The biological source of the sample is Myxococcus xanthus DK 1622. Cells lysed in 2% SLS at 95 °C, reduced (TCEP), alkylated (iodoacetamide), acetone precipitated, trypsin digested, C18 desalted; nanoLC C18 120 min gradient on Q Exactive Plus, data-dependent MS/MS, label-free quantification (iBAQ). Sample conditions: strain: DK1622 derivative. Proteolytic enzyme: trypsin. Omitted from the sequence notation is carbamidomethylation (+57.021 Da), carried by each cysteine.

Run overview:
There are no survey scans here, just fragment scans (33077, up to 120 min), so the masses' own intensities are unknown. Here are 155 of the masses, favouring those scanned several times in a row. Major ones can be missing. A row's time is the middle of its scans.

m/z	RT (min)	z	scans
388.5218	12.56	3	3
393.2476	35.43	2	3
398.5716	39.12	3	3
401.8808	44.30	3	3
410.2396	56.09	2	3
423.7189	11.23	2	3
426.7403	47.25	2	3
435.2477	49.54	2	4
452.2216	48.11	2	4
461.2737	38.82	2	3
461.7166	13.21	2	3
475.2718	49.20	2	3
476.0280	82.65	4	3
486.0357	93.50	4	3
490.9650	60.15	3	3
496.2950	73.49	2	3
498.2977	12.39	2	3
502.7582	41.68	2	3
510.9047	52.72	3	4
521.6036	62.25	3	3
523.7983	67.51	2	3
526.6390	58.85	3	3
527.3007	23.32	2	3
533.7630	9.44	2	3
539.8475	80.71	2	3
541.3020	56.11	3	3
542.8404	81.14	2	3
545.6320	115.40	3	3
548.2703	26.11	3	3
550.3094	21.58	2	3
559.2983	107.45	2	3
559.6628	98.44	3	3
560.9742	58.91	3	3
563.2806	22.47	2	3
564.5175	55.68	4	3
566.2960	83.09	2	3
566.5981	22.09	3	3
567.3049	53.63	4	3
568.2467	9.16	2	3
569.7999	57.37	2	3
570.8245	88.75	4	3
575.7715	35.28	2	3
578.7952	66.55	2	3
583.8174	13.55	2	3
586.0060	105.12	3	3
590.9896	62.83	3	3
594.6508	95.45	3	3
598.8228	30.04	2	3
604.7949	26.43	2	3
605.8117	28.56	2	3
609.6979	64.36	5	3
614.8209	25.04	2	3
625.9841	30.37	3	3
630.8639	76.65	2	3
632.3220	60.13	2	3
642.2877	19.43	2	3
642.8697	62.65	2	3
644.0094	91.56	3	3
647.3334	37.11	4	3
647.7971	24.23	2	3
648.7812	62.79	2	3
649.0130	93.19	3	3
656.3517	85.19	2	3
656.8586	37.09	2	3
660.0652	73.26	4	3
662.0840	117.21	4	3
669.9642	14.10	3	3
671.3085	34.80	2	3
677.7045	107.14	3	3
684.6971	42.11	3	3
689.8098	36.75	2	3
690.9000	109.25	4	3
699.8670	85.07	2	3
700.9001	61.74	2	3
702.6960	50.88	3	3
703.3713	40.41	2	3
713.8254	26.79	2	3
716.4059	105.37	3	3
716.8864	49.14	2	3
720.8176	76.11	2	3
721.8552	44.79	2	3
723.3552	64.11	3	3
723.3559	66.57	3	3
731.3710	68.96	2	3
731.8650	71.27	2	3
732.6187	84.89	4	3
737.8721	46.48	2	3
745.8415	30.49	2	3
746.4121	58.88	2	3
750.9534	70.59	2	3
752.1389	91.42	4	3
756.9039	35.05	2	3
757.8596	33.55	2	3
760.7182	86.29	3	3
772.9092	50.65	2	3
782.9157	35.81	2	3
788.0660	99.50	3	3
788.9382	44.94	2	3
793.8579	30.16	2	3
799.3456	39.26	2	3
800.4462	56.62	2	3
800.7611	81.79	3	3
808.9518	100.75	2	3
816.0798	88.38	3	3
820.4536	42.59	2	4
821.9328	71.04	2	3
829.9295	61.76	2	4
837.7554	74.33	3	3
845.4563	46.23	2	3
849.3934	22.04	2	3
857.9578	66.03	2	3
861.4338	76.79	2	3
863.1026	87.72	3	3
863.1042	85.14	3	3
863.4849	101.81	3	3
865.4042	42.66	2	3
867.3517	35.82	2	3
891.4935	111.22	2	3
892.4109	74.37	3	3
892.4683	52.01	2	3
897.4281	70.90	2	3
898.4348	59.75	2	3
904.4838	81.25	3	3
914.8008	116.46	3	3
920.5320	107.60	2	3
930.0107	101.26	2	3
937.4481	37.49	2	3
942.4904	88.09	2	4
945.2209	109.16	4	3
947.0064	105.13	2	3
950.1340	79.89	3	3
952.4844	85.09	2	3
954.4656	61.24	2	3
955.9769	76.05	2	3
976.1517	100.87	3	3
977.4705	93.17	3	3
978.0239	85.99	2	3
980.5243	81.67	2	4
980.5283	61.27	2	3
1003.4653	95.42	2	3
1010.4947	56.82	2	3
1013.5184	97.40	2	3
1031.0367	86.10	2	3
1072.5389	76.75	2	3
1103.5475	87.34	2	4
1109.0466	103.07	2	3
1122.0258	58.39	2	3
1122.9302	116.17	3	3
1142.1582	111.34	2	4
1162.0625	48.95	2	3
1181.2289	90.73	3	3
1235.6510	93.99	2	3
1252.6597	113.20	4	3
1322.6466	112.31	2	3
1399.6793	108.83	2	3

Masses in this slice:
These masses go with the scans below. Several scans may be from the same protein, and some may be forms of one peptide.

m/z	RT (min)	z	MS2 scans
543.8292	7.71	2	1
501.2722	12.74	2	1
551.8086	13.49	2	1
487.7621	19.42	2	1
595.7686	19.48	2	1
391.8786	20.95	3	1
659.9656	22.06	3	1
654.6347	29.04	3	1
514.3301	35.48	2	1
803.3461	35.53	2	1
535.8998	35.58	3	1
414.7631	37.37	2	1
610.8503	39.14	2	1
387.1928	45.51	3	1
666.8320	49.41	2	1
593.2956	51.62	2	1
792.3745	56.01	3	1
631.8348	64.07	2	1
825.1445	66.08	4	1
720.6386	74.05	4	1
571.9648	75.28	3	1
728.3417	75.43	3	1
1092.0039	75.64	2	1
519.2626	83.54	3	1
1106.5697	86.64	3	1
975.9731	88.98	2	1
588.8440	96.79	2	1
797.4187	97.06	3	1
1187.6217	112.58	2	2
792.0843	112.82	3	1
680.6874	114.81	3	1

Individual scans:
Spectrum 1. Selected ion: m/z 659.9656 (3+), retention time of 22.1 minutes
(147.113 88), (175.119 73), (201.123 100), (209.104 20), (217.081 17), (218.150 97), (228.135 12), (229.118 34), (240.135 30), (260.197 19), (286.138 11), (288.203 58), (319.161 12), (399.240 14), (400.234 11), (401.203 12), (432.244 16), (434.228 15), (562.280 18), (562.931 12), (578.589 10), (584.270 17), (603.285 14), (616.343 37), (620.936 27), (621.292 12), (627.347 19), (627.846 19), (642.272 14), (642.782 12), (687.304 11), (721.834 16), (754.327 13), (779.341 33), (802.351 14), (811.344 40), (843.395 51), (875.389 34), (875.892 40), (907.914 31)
Matched peaks:
* 147.11 = y1
* 218.15 = y2
* 434.23 = y4
* 562.28 = y6
* 811.34 = y14++
* 875.39 = y15++
* 229.12 = b2
* 209.10 = y4-NH3++
* 779.34 = y14-CH4SO++
* 843.40 = y15-CH4SO++
* 201.12 = a2
* 217.08 = internal DT
* 875.89 = y15++ M+1
Match: VEKDTDRDYFM[Oxidation]GASEAK (prob. 0.90)

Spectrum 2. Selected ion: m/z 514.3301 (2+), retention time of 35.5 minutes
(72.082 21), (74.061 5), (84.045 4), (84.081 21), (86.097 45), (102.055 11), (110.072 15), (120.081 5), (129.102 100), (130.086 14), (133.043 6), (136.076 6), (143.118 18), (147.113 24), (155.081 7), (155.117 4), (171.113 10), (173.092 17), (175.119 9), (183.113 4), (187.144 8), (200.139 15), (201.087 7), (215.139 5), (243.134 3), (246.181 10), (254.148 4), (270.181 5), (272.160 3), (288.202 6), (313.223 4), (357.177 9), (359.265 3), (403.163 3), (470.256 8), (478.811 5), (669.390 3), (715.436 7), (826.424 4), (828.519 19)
Matched peaks:
* 147.11 = y1
* 246.18 = y2
* 359.27 = y3
* 715.44 = y6
* 828.52 = y7
* 478.81 = y8++
* 200.14 = b2
* 313.22 = b3
* 669.39 = b6
* 129.10 = y1-H2O
* 130.09 = y1-NH3
* 183.11 = b2-NH3
* 357.18 = internal LNE
* 72.08 = imm V
* 84.05 = imm E-H2O
* 84.08 = imm K-NH3
* 86.10 = imm L/I
* 102.06 = imm E
Match: AKLNELIVK (prob. 0.99)

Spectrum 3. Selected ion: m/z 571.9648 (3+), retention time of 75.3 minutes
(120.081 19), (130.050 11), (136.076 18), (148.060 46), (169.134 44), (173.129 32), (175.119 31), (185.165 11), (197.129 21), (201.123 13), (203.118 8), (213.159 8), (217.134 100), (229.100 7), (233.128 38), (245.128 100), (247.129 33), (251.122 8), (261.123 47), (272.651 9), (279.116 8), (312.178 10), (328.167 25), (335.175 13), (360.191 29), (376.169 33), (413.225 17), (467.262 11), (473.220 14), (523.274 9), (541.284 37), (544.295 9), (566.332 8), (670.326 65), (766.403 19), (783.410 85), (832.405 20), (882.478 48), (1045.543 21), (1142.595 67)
Matched peaks:
* 175.12 = y1
* 312.18 = y2
* 413.23 = y3
* 541.28 = y4
* 670.33 = y5
* 783.41 = y6
* 882.48 = y7
* 1045.54 = y8
* 523.27 = y8++
* 1142.60 = y9
* 245.13 = b2
* 376.17 = b3
* 473.22 = b4
* 832.41 = b7
* 217.13 = a2
* 169.13 = internal PV-CO
* 185.17 = internal VI-CO
* 197.13 = internal PV
* 213.16 = internal VI
* 229.10 = internal MP
* 233.13 = internal PY-CO
* 251.12 = internal FM-CO
* 261.12 = internal PY
* 279.12 = internal FM
* 328.17 = internal MPV
* 360.19 = internal VPY
* 120.08 = imm F
* 136.08 = imm Y
Match: PFMPVPYVIEQTHR (prob. 0.99)

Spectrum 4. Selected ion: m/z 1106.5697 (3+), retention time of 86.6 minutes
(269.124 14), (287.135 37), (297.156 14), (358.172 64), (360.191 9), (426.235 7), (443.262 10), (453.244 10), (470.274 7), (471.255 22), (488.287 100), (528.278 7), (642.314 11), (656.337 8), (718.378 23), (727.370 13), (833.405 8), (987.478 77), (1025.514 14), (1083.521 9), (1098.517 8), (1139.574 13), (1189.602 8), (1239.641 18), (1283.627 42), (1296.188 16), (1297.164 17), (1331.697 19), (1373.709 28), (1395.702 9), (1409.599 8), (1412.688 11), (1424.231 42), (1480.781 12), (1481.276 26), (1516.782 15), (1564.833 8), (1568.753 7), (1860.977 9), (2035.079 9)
Matched peaks:
* 488.29 = y4
* 718.38 = y6
* 833.41 = y7
* 987.48 = y9
* 1283.63 = y12
* 642.31 = y12++
* 1412.69 = y13
* 1568.75 = y15
* 1025.51 = y19++
* 1139.57 = y21++
* 1239.64 = y23++
* 1296.19 = y24++
* 1331.70 = y25++
* 1395.70 = y26++
* 1424.23 = y27++
* 1480.78 = y28++
* 287.14 = b3
* 358.17 = b4
* 471.26 = b5
* 528.28 = b6
* 656.34 = b7
* 727.37 = b8
* 2035.08 = b20
* 470.27 = y4-H2O
* 1098.52 = y10-NH3
* 269.12 = b3-H2O
* 453.24 = b5-H2O
* 443.26 = a5
* 297.16 = internal PAQ
* 1481.28 = y28++ M+1
Match: ASQALGQALTVLDRPVEGVEPAQPGDTEPPFK (prob. 0.99)

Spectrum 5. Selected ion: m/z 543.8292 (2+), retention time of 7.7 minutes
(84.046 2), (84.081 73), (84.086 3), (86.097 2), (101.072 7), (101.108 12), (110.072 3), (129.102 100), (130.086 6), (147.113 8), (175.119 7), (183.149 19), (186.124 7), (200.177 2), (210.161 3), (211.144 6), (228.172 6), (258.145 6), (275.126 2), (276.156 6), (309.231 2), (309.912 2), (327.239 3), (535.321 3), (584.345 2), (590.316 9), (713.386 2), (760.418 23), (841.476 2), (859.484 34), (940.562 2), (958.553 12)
Matched peaks:
* 147.11 = y1
* 276.16 = y2
* 590.32 = y5
* 760.42 = y7
* 859.48 = y8
* 958.55 = y9
* 228.17 = b2
* 327.24 = b3
* 940.56 = b9
* 129.10 = y1-H2O
* 130.09 = y1-NH3
* 258.15 = y2-H2O
* 841.48 = y8-H2O
* 210.16 = b2-H2O
* 211.14 = b2-NH3
* 309.23 = b3-H2O
* 101.11 = a1
* 200.18 = a2
* 535.32 = prec-NH3++
* 84.05 = imm E-H2O
* 84.08 = imm K-NH3
* 86.10 = imm L/I
Match: KVVGLGKEEK (prob. 0.99)

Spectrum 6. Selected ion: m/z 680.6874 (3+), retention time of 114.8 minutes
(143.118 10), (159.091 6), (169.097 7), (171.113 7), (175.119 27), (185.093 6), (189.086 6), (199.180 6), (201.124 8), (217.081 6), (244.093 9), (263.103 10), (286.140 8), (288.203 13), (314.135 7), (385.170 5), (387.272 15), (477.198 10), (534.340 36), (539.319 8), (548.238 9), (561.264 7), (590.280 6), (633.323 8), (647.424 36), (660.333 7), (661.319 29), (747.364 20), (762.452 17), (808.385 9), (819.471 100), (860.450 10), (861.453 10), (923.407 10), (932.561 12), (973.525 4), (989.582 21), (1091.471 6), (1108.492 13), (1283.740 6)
Matched peaks:
* 175.12 = y1
* 288.20 = y2
* 387.27 = y3
* 534.34 = y4
* 647.42 = y5
* 762.45 = y6
* 819.47 = y7
* 932.56 = y8
* 989.58 = y9
* 169.10 = b2
* 385.17 = b4
* 548.24 = b5
* 661.32 = b6
* 808.39 = b7
* 923.41 = b8
* 1108.49 = b10
* 1091.47 = b10-NH3
* 633.32 = a6
* 143.12 = internal GL-CO
* 171.11 = internal GL
* 185.09 = internal PS
* 244.09 = internal DQ
* 263.10 = internal FD
* 286.14 = internal LGD
* 477.20 = internal PSEY
* 590.28 = internal PSEYI
Match: APSEYIFDQGLGDLFVIR (prob. 0.99)
Probably co-isolated: SEPSLAGIPVILISVEEQR, 3+, precursor 679.71. Ions: b2 217.08, b3 314.14, y4 561.26, y5 660.33, y6 747.36, y7 860.45, y8 973.53

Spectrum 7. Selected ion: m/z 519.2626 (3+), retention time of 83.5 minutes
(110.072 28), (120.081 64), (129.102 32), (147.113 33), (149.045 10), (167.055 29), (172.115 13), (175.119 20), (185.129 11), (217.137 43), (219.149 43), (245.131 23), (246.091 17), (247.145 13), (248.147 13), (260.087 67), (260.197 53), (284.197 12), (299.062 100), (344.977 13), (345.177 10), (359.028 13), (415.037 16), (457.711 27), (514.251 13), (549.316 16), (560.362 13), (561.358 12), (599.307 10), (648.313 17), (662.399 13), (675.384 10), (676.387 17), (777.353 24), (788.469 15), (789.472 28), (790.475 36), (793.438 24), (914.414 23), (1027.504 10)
Matched peaks:
* 175.12 = y1
* 648.31 = y5
* 777.35 = y6
* 914.41 = y7
* 457.71 = y7++
* 1027.50 = y8
* 514.25 = y8++
* 599.31 = y10++
* 246.09 = b3
* 110.07 = imm H
Match: GGMLAVLHELEACR (prob. 0.99)

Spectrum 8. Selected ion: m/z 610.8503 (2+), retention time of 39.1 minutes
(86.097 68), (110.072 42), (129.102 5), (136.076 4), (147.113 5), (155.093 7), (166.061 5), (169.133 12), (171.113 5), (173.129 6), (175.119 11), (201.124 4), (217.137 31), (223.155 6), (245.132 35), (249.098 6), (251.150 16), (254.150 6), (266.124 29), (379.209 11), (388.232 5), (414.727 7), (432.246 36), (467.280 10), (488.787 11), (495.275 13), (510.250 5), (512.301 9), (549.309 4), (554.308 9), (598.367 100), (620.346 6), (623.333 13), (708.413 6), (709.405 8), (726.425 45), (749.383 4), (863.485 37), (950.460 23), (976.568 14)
Matched peaks:
* 175.12 = y1
* 388.23 = y4
* 598.37 = y6
* 726.43 = y7
* 863.49 = y8
* 432.25 = y8++
* 976.57 = y9
* 488.79 = y9++
* 554.31 = y10++
* 245.13 = b2
* 495.28 = b4
* 623.33 = b5
* 709.41 = y7-NH3
* 217.14 = a2
* 467.28 = a4
* 171.11 = internal LG
* 223.16 = internal IH-CO
* 251.15 = internal IH
* 266.12 = internal HQ
* 379.21 = internal IHQ
* 510.25 = internal MIHQ
* 86.10 = imm L/I
* 110.07 = imm H
Match: IMIHQPLGGVR (prob. 0.99)
Probably co-isolated: ASISNEATGMIK, 2+, precursor 611.31. Ions: y1 147.11, y5 549.31, y6 620.35, y7 749.38, y9 950.46

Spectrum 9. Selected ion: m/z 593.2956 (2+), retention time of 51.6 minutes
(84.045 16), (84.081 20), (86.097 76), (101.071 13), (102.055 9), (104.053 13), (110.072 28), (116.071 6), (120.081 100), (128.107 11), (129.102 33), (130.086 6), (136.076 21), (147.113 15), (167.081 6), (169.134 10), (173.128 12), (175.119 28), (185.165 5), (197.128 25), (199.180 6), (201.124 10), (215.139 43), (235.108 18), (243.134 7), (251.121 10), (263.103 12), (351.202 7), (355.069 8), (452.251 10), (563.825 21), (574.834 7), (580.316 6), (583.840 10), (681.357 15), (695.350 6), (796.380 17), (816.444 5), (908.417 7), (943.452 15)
Matched peaks:
* 147.11 = y1
* 351.20 = y3
* 452.25 = y4
* 681.36 = y6
* 796.38 = y7
* 943.45 = y8
* 243.13 = b2
* 129.10 = y1-H2O
* 130.09 = y1-NH3
* 102.06 = a1
* 215.14 = a2
* 235.11 = internal FD-CO
* 263.10 = internal FD
* 84.05 = imm E-H2O
* 84.08 = imm K-NH3
* 86.10 = imm L/I
* 101.07 = imm Q
* 120.08 = imm F
Match: ELFDTQTGFK (prob. 0.99)

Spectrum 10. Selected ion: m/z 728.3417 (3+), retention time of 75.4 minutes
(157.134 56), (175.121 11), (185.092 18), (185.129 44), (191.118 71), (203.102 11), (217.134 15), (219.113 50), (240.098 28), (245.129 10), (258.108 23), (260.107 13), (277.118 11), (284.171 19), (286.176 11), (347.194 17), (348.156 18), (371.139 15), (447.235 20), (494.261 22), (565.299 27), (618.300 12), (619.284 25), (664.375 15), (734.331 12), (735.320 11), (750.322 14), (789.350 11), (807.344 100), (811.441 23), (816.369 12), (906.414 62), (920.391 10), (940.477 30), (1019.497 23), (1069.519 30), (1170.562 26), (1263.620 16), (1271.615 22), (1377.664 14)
Matched peaks:
* 284.17 = y2
* 447.24 = y3
* 619.28 = y5
* 750.32 = y6
* 807.34 = y7
* 906.41 = y8
* 1019.50 = y9
* 1263.62 = y11
* 1377.66 = y13
* 219.11 = b2
* 348.16 = b3
* 735.32 = b7
* 920.39 = b10
* 191.12 = a2
* 217.13 = internal PF-CO
* 240.10 = internal EQ-H2O
* 245.13 = internal PF
* 258.11 = internal EQ
* 260.11 = internal QM
* 277.12 = internal FE
Match: AFEQMGAAGGPFLVGMGDYHK (prob. 0.99)
Probably co-isolated: ALTTEEFVAFAEK, 2+, precursor 728.37. Ions: b2 185.13, b3 286.18, y3 347.19, y4 494.26, y5 565.30, y8 940.48, y9 1069.52, y10 1170.56, y11 1271.62

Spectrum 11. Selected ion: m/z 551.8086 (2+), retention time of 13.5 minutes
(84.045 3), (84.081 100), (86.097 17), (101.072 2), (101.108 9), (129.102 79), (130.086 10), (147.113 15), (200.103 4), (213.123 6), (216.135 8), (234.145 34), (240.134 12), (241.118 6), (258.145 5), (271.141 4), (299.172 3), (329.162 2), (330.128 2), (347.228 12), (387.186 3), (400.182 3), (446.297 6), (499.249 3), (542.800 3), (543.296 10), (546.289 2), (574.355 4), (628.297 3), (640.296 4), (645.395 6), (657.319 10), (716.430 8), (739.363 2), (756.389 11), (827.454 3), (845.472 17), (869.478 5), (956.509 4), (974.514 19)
Matched peaks:
* 147.11 = y1
* 234.15 = y2
* 347.23 = y3
* 446.30 = y4
* 574.36 = y5
* 645.40 = y6
* 716.43 = y7
* 845.47 = y8
* 974.51 = y9
* 258.15 = b2
* 387.19 = b3
* 657.32 = b6
* 329.16 = b6++
* 756.39 = b7
* 869.48 = b8
* 956.51 = b9
* 129.10 = y1-H2O
* 130.09 = y1-NH3
* 216.14 = y2-H2O
* 827.45 = y8-H2O
* 240.13 = b2-H2O
* 241.12 = b2-NH3
* 640.30 = b6-NH3
* 739.36 = b7-NH3
* 101.11 = a1
* 542.80 = prec-H2O++
* 543.30 = prec-NH3++
* 200.10 = internal AQ
* 271.14 = internal AAQ
* 299.17 = internal AQV
* 330.13 = internal EEA
* 400.18 = internal EAAQ
* 84.05 = imm E-H2O
* 84.08 = imm K-NH3
* 86.10 = imm L/I
* 101.07 = imm Q
Match: KEEAAQVLSK (prob. 0.99)

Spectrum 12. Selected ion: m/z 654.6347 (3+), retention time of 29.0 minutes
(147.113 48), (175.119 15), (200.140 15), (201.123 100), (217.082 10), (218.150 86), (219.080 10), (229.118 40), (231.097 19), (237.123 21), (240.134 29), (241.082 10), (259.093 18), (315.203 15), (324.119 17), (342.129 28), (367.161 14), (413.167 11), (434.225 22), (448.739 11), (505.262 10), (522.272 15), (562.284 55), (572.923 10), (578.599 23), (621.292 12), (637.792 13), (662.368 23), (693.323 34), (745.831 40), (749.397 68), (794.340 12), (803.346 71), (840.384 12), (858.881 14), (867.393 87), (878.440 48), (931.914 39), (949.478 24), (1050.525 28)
Against scan 1, this peptide measures about 15.99 Da lighter. Recurring here: that scan's b2, y1, y2, y4 and y6. Shifted by that mass, divided by the ion's charge: scan 1's y14++ to 803.35, y15++ to 867.39.
Matched peaks:
* 147.11 = y1
* 218.15 = y2
* 434.23 = y4
* 505.26 = y5
* 562.28 = y6
* 693.32 = y7
* 840.38 = y8
* 637.79 = y11++
* 745.83 = y13++
* 803.35 = y14++
* 867.39 = y15++
* 578.60 = y15+++
* 931.91 = y16++
* 229.12 = b2
* 200.14 = y2-H2O
* 794.34 = y14-H2O++
* 858.88 = y15-NH3++
* 201.12 = a2
* 217.08 = internal DT
Match: VEKDTDRDYFMGASEAK (prob. 0.99)

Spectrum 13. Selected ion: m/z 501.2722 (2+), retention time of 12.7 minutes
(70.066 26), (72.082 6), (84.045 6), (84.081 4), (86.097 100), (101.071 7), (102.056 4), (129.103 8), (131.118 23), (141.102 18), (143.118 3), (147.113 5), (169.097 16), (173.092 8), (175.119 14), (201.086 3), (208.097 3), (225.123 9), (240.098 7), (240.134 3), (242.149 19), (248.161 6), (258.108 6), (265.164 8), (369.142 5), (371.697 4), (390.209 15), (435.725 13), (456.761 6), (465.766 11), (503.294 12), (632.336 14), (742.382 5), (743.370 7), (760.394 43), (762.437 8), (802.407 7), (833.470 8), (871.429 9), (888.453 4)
Matched peaks:
* 175.12 = y1
* 390.21 = y3
* 503.29 = y4
* 632.34 = y5
* 760.39 = y6
* 888.45 = y7
* 242.15 = b2
* 742.38 = y6-H2O
* 743.37 = y6-NH3
* 371.70 = y6-H2O++
* 871.43 = y7-NH3
* 435.73 = y7-H2O++
* 225.12 = b2-NH3
* 240.10 = internal QE-H2O
* 258.11 = internal QE
* 84.05 = imm E-H2O
* 86.10 = imm L/I
* 101.07 = imm Q
* 102.06 = imm E
Match: IQQELSQR (prob. 0.99)

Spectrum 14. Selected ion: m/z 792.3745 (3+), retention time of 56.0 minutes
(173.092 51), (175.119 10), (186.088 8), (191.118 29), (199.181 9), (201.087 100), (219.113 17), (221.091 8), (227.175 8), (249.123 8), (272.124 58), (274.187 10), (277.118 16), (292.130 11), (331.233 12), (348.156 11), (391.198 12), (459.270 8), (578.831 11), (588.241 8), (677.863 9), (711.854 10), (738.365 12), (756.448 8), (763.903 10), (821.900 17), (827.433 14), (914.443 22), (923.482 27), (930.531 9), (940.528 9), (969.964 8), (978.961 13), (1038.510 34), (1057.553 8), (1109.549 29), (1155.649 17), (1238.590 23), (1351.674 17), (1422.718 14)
Matched peaks:
* 331.23 = y3
* 738.37 = y6
* 923.48 = y8
* 1038.51 = y9
* 1109.55 = y10
* 1238.59 = y11
* 1351.67 = y12
* 1422.72 = y13
* 711.85 = y13++
* 821.90 = y15++
* 914.44 = y17++
* 978.96 = y18++
* 201.09 = b2
* 272.12 = b3
* 969.96 = y18-H2O++
* 173.09 = a2
* 186.09 = internal GQ
* 191.12 = internal AF-CO
* 219.11 = internal AF
* 221.09 = internal GY
* 249.12 = internal FE-CO
* 277.12 = internal FE
* 292.13 = internal GYA
* 348.16 = internal EAF
Match: AEAFEGQGYALEADGKYEDAIK (prob. 0.99)

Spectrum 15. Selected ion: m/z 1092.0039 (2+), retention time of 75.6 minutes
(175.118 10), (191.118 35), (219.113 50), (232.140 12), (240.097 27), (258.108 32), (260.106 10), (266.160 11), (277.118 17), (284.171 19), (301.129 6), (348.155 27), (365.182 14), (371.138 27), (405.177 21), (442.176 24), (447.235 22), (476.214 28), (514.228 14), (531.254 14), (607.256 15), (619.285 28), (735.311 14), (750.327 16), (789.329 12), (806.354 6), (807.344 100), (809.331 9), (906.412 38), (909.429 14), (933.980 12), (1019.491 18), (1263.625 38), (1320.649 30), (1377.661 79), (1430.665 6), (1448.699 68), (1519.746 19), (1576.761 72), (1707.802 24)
The same neutral mass as scan 10, at another charge and at about the same time. The peaks in common include scan 10's y3, y5, y6, y7, y8, y9, y11 and y13.
Matched peaks:
* 284.17 = y2
* 447.24 = y3
* 619.29 = y5
* 750.33 = y6
* 807.34 = y7
* 906.41 = y8
* 1019.49 = y9
* 1263.63 = y11
* 1320.65 = y12
* 1377.66 = y13
* 1448.70 = y14
* 1519.75 = y15
* 1576.76 = y16
* 1707.80 = y17
* 219.11 = b2
* 348.16 = b3
* 476.21 = b4
* 607.26 = b5
* 735.31 = b7
* 806.35 = b8
* 266.16 = y2-H2O
* 909.43 = y18-H2O++
* 789.33 = b8-NH3
* 191.12 = a2
* 240.10 = internal EQ-H2O
* 258.11 = internal EQ
* 260.11 = internal QM
* 277.12 = internal FE
* 301.13 = internal YH
* 405.18 = internal FEQ
Match: AFEQMGAAGGPFLVGMGDYHK (prob. 0.99)

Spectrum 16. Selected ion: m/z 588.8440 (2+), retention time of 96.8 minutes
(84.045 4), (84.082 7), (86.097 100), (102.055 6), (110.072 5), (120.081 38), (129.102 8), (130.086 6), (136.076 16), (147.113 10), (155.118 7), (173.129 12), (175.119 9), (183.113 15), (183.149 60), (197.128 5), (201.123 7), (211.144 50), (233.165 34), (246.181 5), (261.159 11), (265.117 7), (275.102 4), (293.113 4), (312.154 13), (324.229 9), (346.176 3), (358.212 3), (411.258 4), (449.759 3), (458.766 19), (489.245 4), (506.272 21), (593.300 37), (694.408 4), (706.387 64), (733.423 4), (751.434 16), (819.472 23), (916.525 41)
Matched peaks:
* 175.12 = y1
* 506.27 = y4
* 593.30 = y5
* 706.39 = y6
* 819.47 = y7
* 916.53 = y8
* 458.77 = y8++
* 261.16 = b2
* 358.21 = b3
* 489.25 = y4-NH3
* 449.76 = y8-H2O++
* 233.17 = a2
* 173.13 = internal LS-CO
* 183.11 = internal LS-H2O
* 183.15 = internal PL-CO
* 201.12 = internal LS
* 211.14 = internal PL
* 324.23 = internal PLL
* 411.26 = internal PLLS
* 86.10 = imm L/I
* 120.08 = imm F
Match: LFPLLSPFSR (prob. 0.99)

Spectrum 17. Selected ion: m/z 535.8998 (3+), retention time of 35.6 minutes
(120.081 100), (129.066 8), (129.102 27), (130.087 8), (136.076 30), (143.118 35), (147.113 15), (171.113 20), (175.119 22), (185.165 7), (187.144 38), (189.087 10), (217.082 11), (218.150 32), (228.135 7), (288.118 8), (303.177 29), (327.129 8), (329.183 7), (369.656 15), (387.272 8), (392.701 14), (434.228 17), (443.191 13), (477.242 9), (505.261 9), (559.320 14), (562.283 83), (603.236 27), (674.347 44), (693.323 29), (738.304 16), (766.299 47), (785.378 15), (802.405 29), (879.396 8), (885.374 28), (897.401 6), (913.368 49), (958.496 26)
Relative to scan 12, this peptide measures about 356.20 Da lighter. The peaks in common include that scan's y1, y2, y4, y5, y6 and y7.
Matched peaks:
* 147.11 = y1
* 218.15 = y2
* 434.23 = y4
* 505.26 = y5
* 562.28 = y6
* 693.32 = y7
* 217.08 = b2
* 603.24 = b5
* 766.30 = b6
* 913.37 = b7
* 129.10 = y1-H2O
* 130.09 = y1-NH3
* 329.18 = y3-H2O
* 189.09 = a2
* 738.30 = a6
* 885.37 = a7
* 129.07 = internal GA
* 288.12 = internal ASE
* 120.08 = imm F
* 136.08 = imm Y
Match: DTDRDYFMGASEAK (prob. 0.99)

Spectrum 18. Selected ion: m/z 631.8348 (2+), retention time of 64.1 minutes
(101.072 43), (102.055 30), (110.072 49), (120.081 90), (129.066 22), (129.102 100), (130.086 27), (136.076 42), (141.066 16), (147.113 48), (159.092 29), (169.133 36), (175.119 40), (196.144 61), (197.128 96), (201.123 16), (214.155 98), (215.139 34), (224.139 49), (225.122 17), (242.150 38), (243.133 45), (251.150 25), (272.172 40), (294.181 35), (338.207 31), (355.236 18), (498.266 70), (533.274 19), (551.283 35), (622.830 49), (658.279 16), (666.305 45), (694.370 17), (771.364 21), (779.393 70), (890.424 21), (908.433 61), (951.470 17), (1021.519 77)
Matched peaks:
* 147.11 = y1
* 294.18 = y2
* 551.28 = y4
* 666.31 = y5
* 779.39 = y6
* 908.43 = y7
* 1021.52 = y8
* 242.15 = b2
* 355.24 = b3
* 129.10 = y1-H2O
* 130.09 = y1-NH3
* 533.27 = y4-H2O
* 890.42 = y7-H2O
* 224.14 = b2-H2O
* 225.12 = b2-NH3
* 338.21 = b3-NH3
* 694.37 = b6-H2O
* 951.47 = b8-H2O
* 101.07 = a1
* 214.16 = a2
* 622.83 = prec-H2O++
* 215.14 = internal LE-CO
* 243.13 = internal LE
* 102.06 = imm E
* 120.08 = imm F
Match: QLLELDEQFK (prob. 0.99)

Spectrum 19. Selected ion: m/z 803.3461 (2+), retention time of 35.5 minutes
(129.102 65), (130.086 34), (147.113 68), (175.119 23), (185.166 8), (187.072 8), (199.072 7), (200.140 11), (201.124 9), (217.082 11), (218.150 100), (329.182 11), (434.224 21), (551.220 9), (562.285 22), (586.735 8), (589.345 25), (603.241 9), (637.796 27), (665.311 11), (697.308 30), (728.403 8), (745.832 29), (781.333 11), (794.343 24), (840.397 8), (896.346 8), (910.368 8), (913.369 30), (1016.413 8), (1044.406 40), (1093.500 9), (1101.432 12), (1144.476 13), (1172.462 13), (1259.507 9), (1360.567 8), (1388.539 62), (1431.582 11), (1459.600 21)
Same neutral mass as scan 17, at another charge and at about the same time. Recurring here: scan 17's b2, b5, b7, y1, y2, y4 and y6.
Matched peaks:
* 147.11 = y1
* 218.15 = y2
* 434.22 = y4
* 562.29 = y6
* 840.40 = y8
* 637.80 = y11++
* 745.83 = y13++
* 217.08 = b2
* 603.24 = b5
* 913.37 = b7
* 1044.41 = b8
* 1101.43 = b9
* 551.22 = b9++
* 1172.46 = b10
* 586.74 = b10++
* 1259.51 = b11
* 1388.54 = b12
* 1459.60 = b13
* 129.10 = y1-H2O
* 130.09 = y1-NH3
* 200.14 = y2-H2O
* 201.12 = y2-NH3
* 329.18 = y3-H2O
* 199.07 = b2-H2O
* 896.35 = b7-NH3
* 1016.41 = a8
* 1144.48 = a10
* 1431.58 = a13
* 794.34 = prec-H2O++
Match: DTDRDYFMGASEAK (prob. 0.99)

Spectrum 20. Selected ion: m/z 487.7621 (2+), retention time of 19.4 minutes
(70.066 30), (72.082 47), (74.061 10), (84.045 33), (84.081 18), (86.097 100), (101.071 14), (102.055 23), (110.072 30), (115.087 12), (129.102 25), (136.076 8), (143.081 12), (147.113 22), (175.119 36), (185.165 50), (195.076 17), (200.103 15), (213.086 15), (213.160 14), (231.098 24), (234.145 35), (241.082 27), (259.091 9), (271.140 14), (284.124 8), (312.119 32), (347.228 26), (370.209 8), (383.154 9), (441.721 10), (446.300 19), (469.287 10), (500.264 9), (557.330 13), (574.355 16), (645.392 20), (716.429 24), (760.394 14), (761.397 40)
Against scan 11, the neutral mass is about 128.09 Da lighter. Shared peaks include that scan's y1, y2, y3, y4, y5, y6 and y7. Shifted by that mass: scan 11's b3 to 259.09 (b2 here).
Matched peaks:
* 147.11 = y1
* 234.15 = y2
* 347.23 = y3
* 446.30 = y4
* 574.36 = y5
* 645.39 = y6
* 716.43 = y7
* 259.09 = b2
* 129.10 = y1-H2O
* 557.33 = y5-NH3
* 241.08 = b2-H2O
* 312.12 = b3-H2O
* 383.15 = b4-H2O
* 102.06 = a1
* 231.10 = a2
* 115.09 = internal AA-CO
* 143.08 = internal AA
* 185.17 = internal VL-CO
* 200.10 = internal AQ
* 213.16 = internal VL
* 271.14 = internal AAQ
* 370.21 = internal AAQV
* 72.08 = imm V
* 84.05 = imm E-H2O
* 84.08 = imm K-NH3
* 86.10 = imm L/I
* 101.07 = imm Q
Match: EEAAQVLSK (prob. 0.99)

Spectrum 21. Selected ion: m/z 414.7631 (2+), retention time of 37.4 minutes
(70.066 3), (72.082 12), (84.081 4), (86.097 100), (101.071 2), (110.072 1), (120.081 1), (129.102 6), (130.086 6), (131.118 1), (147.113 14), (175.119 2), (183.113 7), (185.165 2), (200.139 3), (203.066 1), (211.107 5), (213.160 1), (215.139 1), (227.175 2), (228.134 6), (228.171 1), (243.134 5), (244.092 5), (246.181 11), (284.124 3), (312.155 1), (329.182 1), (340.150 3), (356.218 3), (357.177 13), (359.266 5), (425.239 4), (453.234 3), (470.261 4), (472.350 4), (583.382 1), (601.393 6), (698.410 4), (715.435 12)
Relative to scan 2, this peptide measures about 199.13 Da lighter. Recurring here: that scan's y1, y2, y3 and y6. Moved by the same mass: scan 2's b6 to 470.26 (b4 here).
Matched peaks:
* 147.11 = y1
* 246.18 = y2
* 359.27 = y3
* 472.35 = y4
* 601.39 = y5
* 715.44 = y6
* 228.13 = b2
* 357.18 = b3
* 470.26 = b4
* 129.10 = y1-H2O
* 130.09 = y1-NH3
* 228.17 = y2-H2O
* 583.38 = y5-H2O
* 698.41 = y6-NH3
* 211.11 = b2-NH3
* 340.15 = b3-NH3
* 453.23 = b4-NH3
* 200.14 = a2
* 329.18 = a3
* 185.17 = internal IV-CO
* 213.16 = internal IV
* 215.14 = internal EL-CO
* 227.18 = internal LI
* 243.13 = internal EL
* 244.09 = internal NE
* 356.22 = internal ELI
* 72.08 = imm V
* 84.08 = imm K-NH3
* 86.10 = imm L/I
Match: LNELIVK (prob. 0.99)

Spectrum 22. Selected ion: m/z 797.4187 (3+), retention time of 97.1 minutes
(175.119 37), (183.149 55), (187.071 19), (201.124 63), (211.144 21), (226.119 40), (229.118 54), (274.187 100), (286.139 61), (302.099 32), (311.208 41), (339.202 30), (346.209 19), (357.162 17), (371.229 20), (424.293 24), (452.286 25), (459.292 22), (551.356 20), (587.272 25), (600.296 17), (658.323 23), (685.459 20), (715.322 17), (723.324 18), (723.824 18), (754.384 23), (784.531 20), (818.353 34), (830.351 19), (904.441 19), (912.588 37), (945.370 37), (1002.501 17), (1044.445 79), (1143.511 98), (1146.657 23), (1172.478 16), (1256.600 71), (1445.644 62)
Matched peaks:
* 346.21 = y4
* 459.29 = y5
* 685.46 = y7
* 784.53 = y8
* 912.59 = y10
* 1146.66 = y12
* 357.16 = b3
* 658.32 = b6
* 818.35 = b7
* 201.12 = y2-NH3
Match: CPVSTICVGQAASM[Oxidation]GAVLLLAGAK (prob. 0.90)
Probably co-isolated: AGPILVVDDDMFFR, 2+, precursor 797.90. Ions: y1 175.12, b3 226.12, b4 339.20, b5 452.29, b6 551.36, y4 600.30, y5 715.32, y6 830.35, y8 1044.45, y9 1143.51, y10 1256.60

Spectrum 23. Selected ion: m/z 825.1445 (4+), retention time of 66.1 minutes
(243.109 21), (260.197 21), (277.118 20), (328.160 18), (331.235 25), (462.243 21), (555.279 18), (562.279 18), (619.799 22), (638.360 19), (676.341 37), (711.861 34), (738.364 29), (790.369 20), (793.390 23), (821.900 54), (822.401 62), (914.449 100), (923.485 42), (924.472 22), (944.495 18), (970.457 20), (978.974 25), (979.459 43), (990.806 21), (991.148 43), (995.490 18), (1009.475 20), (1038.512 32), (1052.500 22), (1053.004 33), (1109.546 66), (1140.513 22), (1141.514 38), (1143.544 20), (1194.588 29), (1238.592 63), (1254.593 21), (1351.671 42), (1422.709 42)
Compared with scan 14, the neutral mass is about 922.45 Da heavier. Shared peaks include that scan's y10, y11, y12, y13, y13++, y15++, y17++ and y18++. Moved by the same mass: scan 14's b3 to 1194.59 (b12 here).
Matched peaks:
* 260.20 = y2
* 331.24 = y3
* 738.36 = y6
* 1038.51 = y9
* 1109.55 = y10
* 555.28 = y10++
* 1238.59 = y11
* 619.80 = y11++
* 1351.67 = y12
* 676.34 = y12++
* 1422.71 = y13
* 711.86 = y13++
* 793.39 = y14++
* 821.90 = y15++
* 914.45 = y17++
* 978.97 = y18++
* 1052.50 = y19++
* 990.81 = y27+++
* 328.16 = b4
* 462.24 = b9++
* 562.28 = b11++
* 1194.59 = b12
* 970.46 = y18-NH3++
* 1143.54 = y21-H2O++
* 243.11 = internal QN
* 277.12 = internal FE
* 638.36 = internal PLRAEA
* 822.40 = y15++ M+1
* 991.15 = y27+++ M+1
* 1053.00 = y19++ M+1
Match: GAAQNDPLRAEAFEGQGYALEADGKYEDAIK (prob. 0.99)

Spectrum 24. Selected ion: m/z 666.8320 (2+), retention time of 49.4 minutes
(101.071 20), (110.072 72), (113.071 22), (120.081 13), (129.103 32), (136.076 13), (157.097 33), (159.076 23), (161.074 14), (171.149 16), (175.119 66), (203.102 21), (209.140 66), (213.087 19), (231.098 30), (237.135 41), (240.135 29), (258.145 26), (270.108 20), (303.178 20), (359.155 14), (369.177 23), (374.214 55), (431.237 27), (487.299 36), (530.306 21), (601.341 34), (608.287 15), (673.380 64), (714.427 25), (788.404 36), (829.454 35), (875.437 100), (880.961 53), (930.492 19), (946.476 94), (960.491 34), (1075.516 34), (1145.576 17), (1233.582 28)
Matched peaks:
* 175.12 = y1
* 303.18 = y2
* 374.21 = y3
* 487.30 = y4
* 673.38 = y5
* 788.40 = y6
* 875.44 = y7
* 946.48 = y8
* 1075.52 = y9
* 1233.58 = y11
* 157.10 = b2
* 258.15 = b3
* 608.29 = y11-H2O++
* 240.14 = b3-H2O
* 369.18 = b4-H2O
* 129.10 = a2
* 159.08 = internal GT
* 203.10 = internal TE-CO
* 213.09 = internal TE-H2O
* 231.10 = internal TE
* 359.16 = internal GTEA
* 101.07 = imm Q
Match: VGTEASDWLAQR (prob. 0.99)
Probably co-isolated: GMGGAMDLAVGAQR, 2+, precursor 667.32. Ions: y4 431.24, y5 530.31, y6 601.34, y7 714.43, y8 829.45, y9 960.49, y12 1145.58

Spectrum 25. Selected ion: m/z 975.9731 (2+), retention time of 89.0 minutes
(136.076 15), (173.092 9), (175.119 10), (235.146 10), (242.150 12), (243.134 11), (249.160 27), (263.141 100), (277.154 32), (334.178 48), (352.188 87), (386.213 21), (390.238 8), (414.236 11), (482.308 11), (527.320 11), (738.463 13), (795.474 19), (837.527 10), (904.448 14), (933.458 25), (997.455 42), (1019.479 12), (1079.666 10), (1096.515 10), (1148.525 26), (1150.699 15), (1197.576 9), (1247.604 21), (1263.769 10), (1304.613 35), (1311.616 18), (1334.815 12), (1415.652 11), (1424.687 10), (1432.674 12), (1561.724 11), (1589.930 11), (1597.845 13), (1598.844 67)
Matched peaks:
* 175.12 = y1
* 386.21 = y4
* 904.45 = y8
* 1019.48 = y9
* 1148.53 = y10
* 1247.60 = y11
* 1304.61 = y12
* 1432.67 = y13
* 1561.72 = y14
* 277.15 = b2
* 390.24 = b3
* 1415.65 = y13-NH3
* 249.16 = a2
* 136.08 = imm Y
Match: YLLEQGVEDFEELGPGR (prob. 0.99)
Probably co-isolated: TALQLLNTVPAM[Oxidation]SWYAR, 2+, precursor 976.00. Ions: b2 173.09, b4 414.24, b5 527.32, y8 997.46, y10 1197.58, y11 1311.62

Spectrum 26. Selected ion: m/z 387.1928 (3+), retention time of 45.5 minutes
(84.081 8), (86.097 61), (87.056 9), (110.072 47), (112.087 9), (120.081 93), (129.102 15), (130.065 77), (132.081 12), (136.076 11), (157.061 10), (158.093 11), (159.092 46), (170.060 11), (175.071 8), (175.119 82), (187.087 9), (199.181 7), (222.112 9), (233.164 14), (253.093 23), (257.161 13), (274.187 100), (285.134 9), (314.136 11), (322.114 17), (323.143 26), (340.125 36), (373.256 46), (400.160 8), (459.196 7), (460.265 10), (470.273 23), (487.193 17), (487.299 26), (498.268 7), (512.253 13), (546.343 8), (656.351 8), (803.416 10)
Matched peaks:
* 175.12 = y1
* 274.19 = y2
* 373.26 = y3
* 487.30 = y4
* 340.13 = b3
* 487.19 = b4
* 158.09 = y1-NH3
* 257.16 = y2-NH3
* 470.27 = y4-NH3
* 656.35 = y5-NH3
* 803.42 = y6-NH3
* 322.11 = b3-H2O
* 175.07 = a2
* 459.20 = a4
* 253.09 = internal DH
* 285.13 = internal HF
* 400.16 = internal DHF
* 87.06 = imm N
* 110.07 = imm H
* 112.09 = imm R-NH3
* 120.08 = imm F
* 159.09 = imm W
Match: SDHFWNVVR (prob. 0.99)

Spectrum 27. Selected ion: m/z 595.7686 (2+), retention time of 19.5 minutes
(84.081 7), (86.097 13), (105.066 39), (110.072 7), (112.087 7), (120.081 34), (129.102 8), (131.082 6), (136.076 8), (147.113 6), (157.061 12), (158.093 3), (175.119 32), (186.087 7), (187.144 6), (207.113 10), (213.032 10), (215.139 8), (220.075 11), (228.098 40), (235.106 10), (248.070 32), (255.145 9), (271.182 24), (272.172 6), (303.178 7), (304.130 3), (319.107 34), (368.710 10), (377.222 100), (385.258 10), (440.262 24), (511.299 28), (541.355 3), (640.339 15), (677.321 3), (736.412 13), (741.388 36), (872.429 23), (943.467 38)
Matched peaks:
* 175.12 = y1
* 272.17 = y2
* 440.26 = y4
* 511.30 = y5
* 640.34 = y6
* 741.39 = y7
* 872.43 = y8
* 943.47 = y9
* 248.07 = b2
* 319.11 = b3
* 158.09 = y1-NH3
* 255.15 = y2-NH3
* 220.08 = a2
* 304.13 = internal AMT
* 112.09 = imm R-NH3
Match: SCAMTEAPAPR (prob. 0.99)

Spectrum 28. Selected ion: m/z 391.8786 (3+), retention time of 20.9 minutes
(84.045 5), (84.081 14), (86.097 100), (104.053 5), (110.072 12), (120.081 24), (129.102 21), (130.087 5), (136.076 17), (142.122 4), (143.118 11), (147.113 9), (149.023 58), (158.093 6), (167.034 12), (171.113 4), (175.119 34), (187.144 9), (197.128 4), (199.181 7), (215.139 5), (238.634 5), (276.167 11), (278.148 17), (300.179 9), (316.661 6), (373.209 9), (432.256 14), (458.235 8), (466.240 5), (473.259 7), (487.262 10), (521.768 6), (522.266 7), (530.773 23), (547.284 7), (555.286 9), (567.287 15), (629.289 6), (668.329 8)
Matched peaks:
* 175.12 = y1
* 276.17 = y2
* 432.26 = y4
* 547.28 = y5
* 473.26 = y8++
* 530.77 = y9++
* 158.09 = y1-NH3
* 521.77 = y9-H2O++
* 84.05 = imm E-H2O
* 86.10 = imm L/I
* 522.27 = y9-H2O++ M+1
Match: IDRELDGVTR (prob. 0.99)

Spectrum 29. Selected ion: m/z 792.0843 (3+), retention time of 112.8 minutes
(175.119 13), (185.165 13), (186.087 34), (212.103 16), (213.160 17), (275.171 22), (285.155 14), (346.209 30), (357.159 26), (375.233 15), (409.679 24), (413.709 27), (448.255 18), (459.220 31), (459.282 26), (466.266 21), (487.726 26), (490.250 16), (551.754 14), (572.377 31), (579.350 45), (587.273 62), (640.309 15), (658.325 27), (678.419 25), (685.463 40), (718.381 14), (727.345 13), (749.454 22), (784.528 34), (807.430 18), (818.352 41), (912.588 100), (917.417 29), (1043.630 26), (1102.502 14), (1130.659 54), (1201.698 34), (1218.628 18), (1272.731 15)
Relative to scan 22, this peptide measures about 16.00 Da lighter. Shared peaks include scan 22's b3, b6, b7, y4, y7, y8 and y10. Moved by the same mass: scan 22's y12 to 1130.66.
Matched peaks:
* 275.17 = y3
* 346.21 = y4
* 572.38 = y6
* 685.46 = y7
* 784.53 = y8
* 912.59 = y10
* 1043.63 = y11
* 1130.66 = y12
* 1201.70 = y13
* 1272.73 = y14
* 357.16 = b3
* 658.33 = b6
* 818.35 = b7
* 917.42 = b8
* 1102.50 = b10
* 640.31 = b6-H2O
* 185.17 = internal VL-CO
* 186.09 = internal GQ
* 213.16 = internal VL
* 285.16 = internal VGQ
Match: CPVSTICVGQAASMGAVLLLAGAK (prob. 0.95)

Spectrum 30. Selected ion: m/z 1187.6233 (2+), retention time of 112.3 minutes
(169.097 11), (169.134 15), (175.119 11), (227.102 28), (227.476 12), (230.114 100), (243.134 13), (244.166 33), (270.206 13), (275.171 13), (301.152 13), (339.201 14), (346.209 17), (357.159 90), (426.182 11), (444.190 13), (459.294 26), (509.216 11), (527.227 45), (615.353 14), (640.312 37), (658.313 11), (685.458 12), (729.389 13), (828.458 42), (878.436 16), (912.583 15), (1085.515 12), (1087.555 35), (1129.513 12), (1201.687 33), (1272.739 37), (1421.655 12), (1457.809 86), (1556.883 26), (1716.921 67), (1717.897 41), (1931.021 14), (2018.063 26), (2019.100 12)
The same neutral mass as scan 29, at another charge. Recurring here: that scan's b3, b6, y3, y4, y7, y10, y13 and y14.
Matched peaks:
* 275.17 = y3
* 346.21 = y4
* 459.29 = y5
* 685.46 = y7
* 912.58 = y10
* 1201.69 = y13
* 1272.74 = y14
* 1457.81 = y16
* 1556.88 = y17
* 1716.92 = y18
* 1931.02 = y20
* 2018.06 = y21
* 357.16 = b3
* 444.19 = b4
* 658.31 = b6
* 426.18 = b4-H2O
* 527.23 = b5-H2O
* 640.31 = b6-H2O
* 230.11 = internal AAS
Match: CPVSTICVGQAASMGAVLLLAGAK (prob. 0.99)

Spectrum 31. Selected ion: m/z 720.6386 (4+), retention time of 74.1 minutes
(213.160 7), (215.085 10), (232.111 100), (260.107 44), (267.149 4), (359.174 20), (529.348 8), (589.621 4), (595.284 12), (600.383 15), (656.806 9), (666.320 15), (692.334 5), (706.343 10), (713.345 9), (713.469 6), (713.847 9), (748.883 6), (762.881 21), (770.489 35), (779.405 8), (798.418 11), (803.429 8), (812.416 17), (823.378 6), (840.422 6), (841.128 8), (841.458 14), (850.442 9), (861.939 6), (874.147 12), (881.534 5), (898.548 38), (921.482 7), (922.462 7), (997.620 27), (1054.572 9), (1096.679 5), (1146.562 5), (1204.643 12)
Matched peaks:
* 529.35 = y4
* 600.38 = y5
* 713.47 = y6
* 770.49 = y7
* 898.55 = y8
* 997.62 = y9
* 1096.68 = y10
* 1054.57 = y19++
* 1204.64 = y22++
* 803.43 = y22+++
* 841.13 = y23+++
* 874.15 = y24+++
* 260.11 = b2
* 359.17 = b3
* 595.28 = b16+++
* 232.11 = a2
* 213.16 = internal VI
* 841.46 = y23+++ M+1
Match: CVVISNVTGRPYAHDNVVQGLALQLR (prob. 0.90)

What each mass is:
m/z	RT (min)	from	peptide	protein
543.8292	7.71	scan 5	KVVGLGKEEK	clpP1 (or a close relative)
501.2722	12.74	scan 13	IQQELSQR	fabD
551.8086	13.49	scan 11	KEEAAQVLSK	Uncharacterized protein (Q1D5X4)
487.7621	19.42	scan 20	EEAAQVLSK	Uncharacterized protein (Q1D5X4)
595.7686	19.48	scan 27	SCAMTEAPAPR	fabD
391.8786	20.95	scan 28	IDRELDGVTR	fabD
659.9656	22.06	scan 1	VEKDTDRDYFM[Oxidation]GASEAK	clpP1 (or a close relative)
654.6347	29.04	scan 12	VEKDTDRDYFMGASEAK	clpP1 (or a close relative)
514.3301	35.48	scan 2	AKLNELIVK	clpP1 (or a close relative)
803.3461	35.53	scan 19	DTDRDYFMGASEAK	clpP1 (or a close relative)
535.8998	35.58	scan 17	DTDRDYFMGASEAK	clpP1 (or a close relative)
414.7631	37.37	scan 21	LNELIVK	clpP1 (or a close relative)
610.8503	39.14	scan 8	IMIHQPLGGVR	clpP1 (or a close relative)
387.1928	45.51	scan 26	SDHFWNVVR	fabD
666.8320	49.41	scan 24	VGTEASDWLAQR	Uncharacterized protein (Q1D5X4)
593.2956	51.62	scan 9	ELFDTQTGFK	fabD
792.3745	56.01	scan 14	AEAFEGQGYALEADGKYEDAIK	Uncharacterized protein (Q1D5X4)
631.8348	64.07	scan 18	QLLELDEQFK	fabD
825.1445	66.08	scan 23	GAAQNDPLRAEAFEGQGYALEADGKYEDAIK	Uncharacterized protein (Q1D5X4)
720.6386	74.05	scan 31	CVVISNVTGRPYAHDNVVQGLALQLR	fabD
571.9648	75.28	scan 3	PFMPVPYVIEQTHR	clpP1 (or a close relative)
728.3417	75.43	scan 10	AFEQMGAAGGPFLVGMGDYHK	Uncharacterized protein (Q1D5X4)
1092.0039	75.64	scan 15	AFEQMGAAGGPFLVGMGDYHK	Uncharacterized protein (Q1D5X4)
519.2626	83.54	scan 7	GGMLAVLHELEACR	fabD
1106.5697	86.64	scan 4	ASQALGQALTVLDRPVEGVEPAQPGDTEPPFK	Uncharacterized protein (Q1D5X4)
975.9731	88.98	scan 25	YLLEQGVEDFEELGPGR	fabD
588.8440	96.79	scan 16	LFPLLSPFSR	fabD
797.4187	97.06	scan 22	CPVSTICVGQAASM[Oxidation]GAVLLLAGAK	clpP1 (or a close relative)
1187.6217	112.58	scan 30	CPVSTICVGQAASMGAVLLLAGAK	clpP1 (or a close relative)
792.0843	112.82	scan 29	CPVSTICVGQAASMGAVLLLAGAK	clpP1 (or a close relative)
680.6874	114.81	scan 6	APSEYIFDQGLGDLFVIR	Carbonic anhydrase (A0AAE6KQD2)

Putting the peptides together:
- Scans 1, 2, 3, 5, 8, 12, 17, 19, 21, 22, 29 and 30: 8 peptides of ATP-dependent Clp protease proteolytic subunit 1 (clpP1, Q1DAT0). These scans cover residues 2-15, 88-111, 122-132, 150-158, 167-183 and 196-205 of its 206 residues. Each could also come from a close relative.
- Scans 4, 10, 11, 14, 15, 20, 23 and 24: 7 peptides of Uncharacterized protein (MXAN_3767, Q1D5X4). These scans cover residues 24-35, 67-98, 154-205 and 215-224 of its 267 residues.
- Scans 7, 9, 13, 16, 18, 25, 26, 27, 28 and 31: 10 peptides of [acyl-carrier-protein] S-malonyltransferase (fabD, Q1D5F1). These scans cover residues 32-41, 43-52, 145-158, 190-197, 252-260, 305-335, 578-603 and 614-630 of its 657 residues.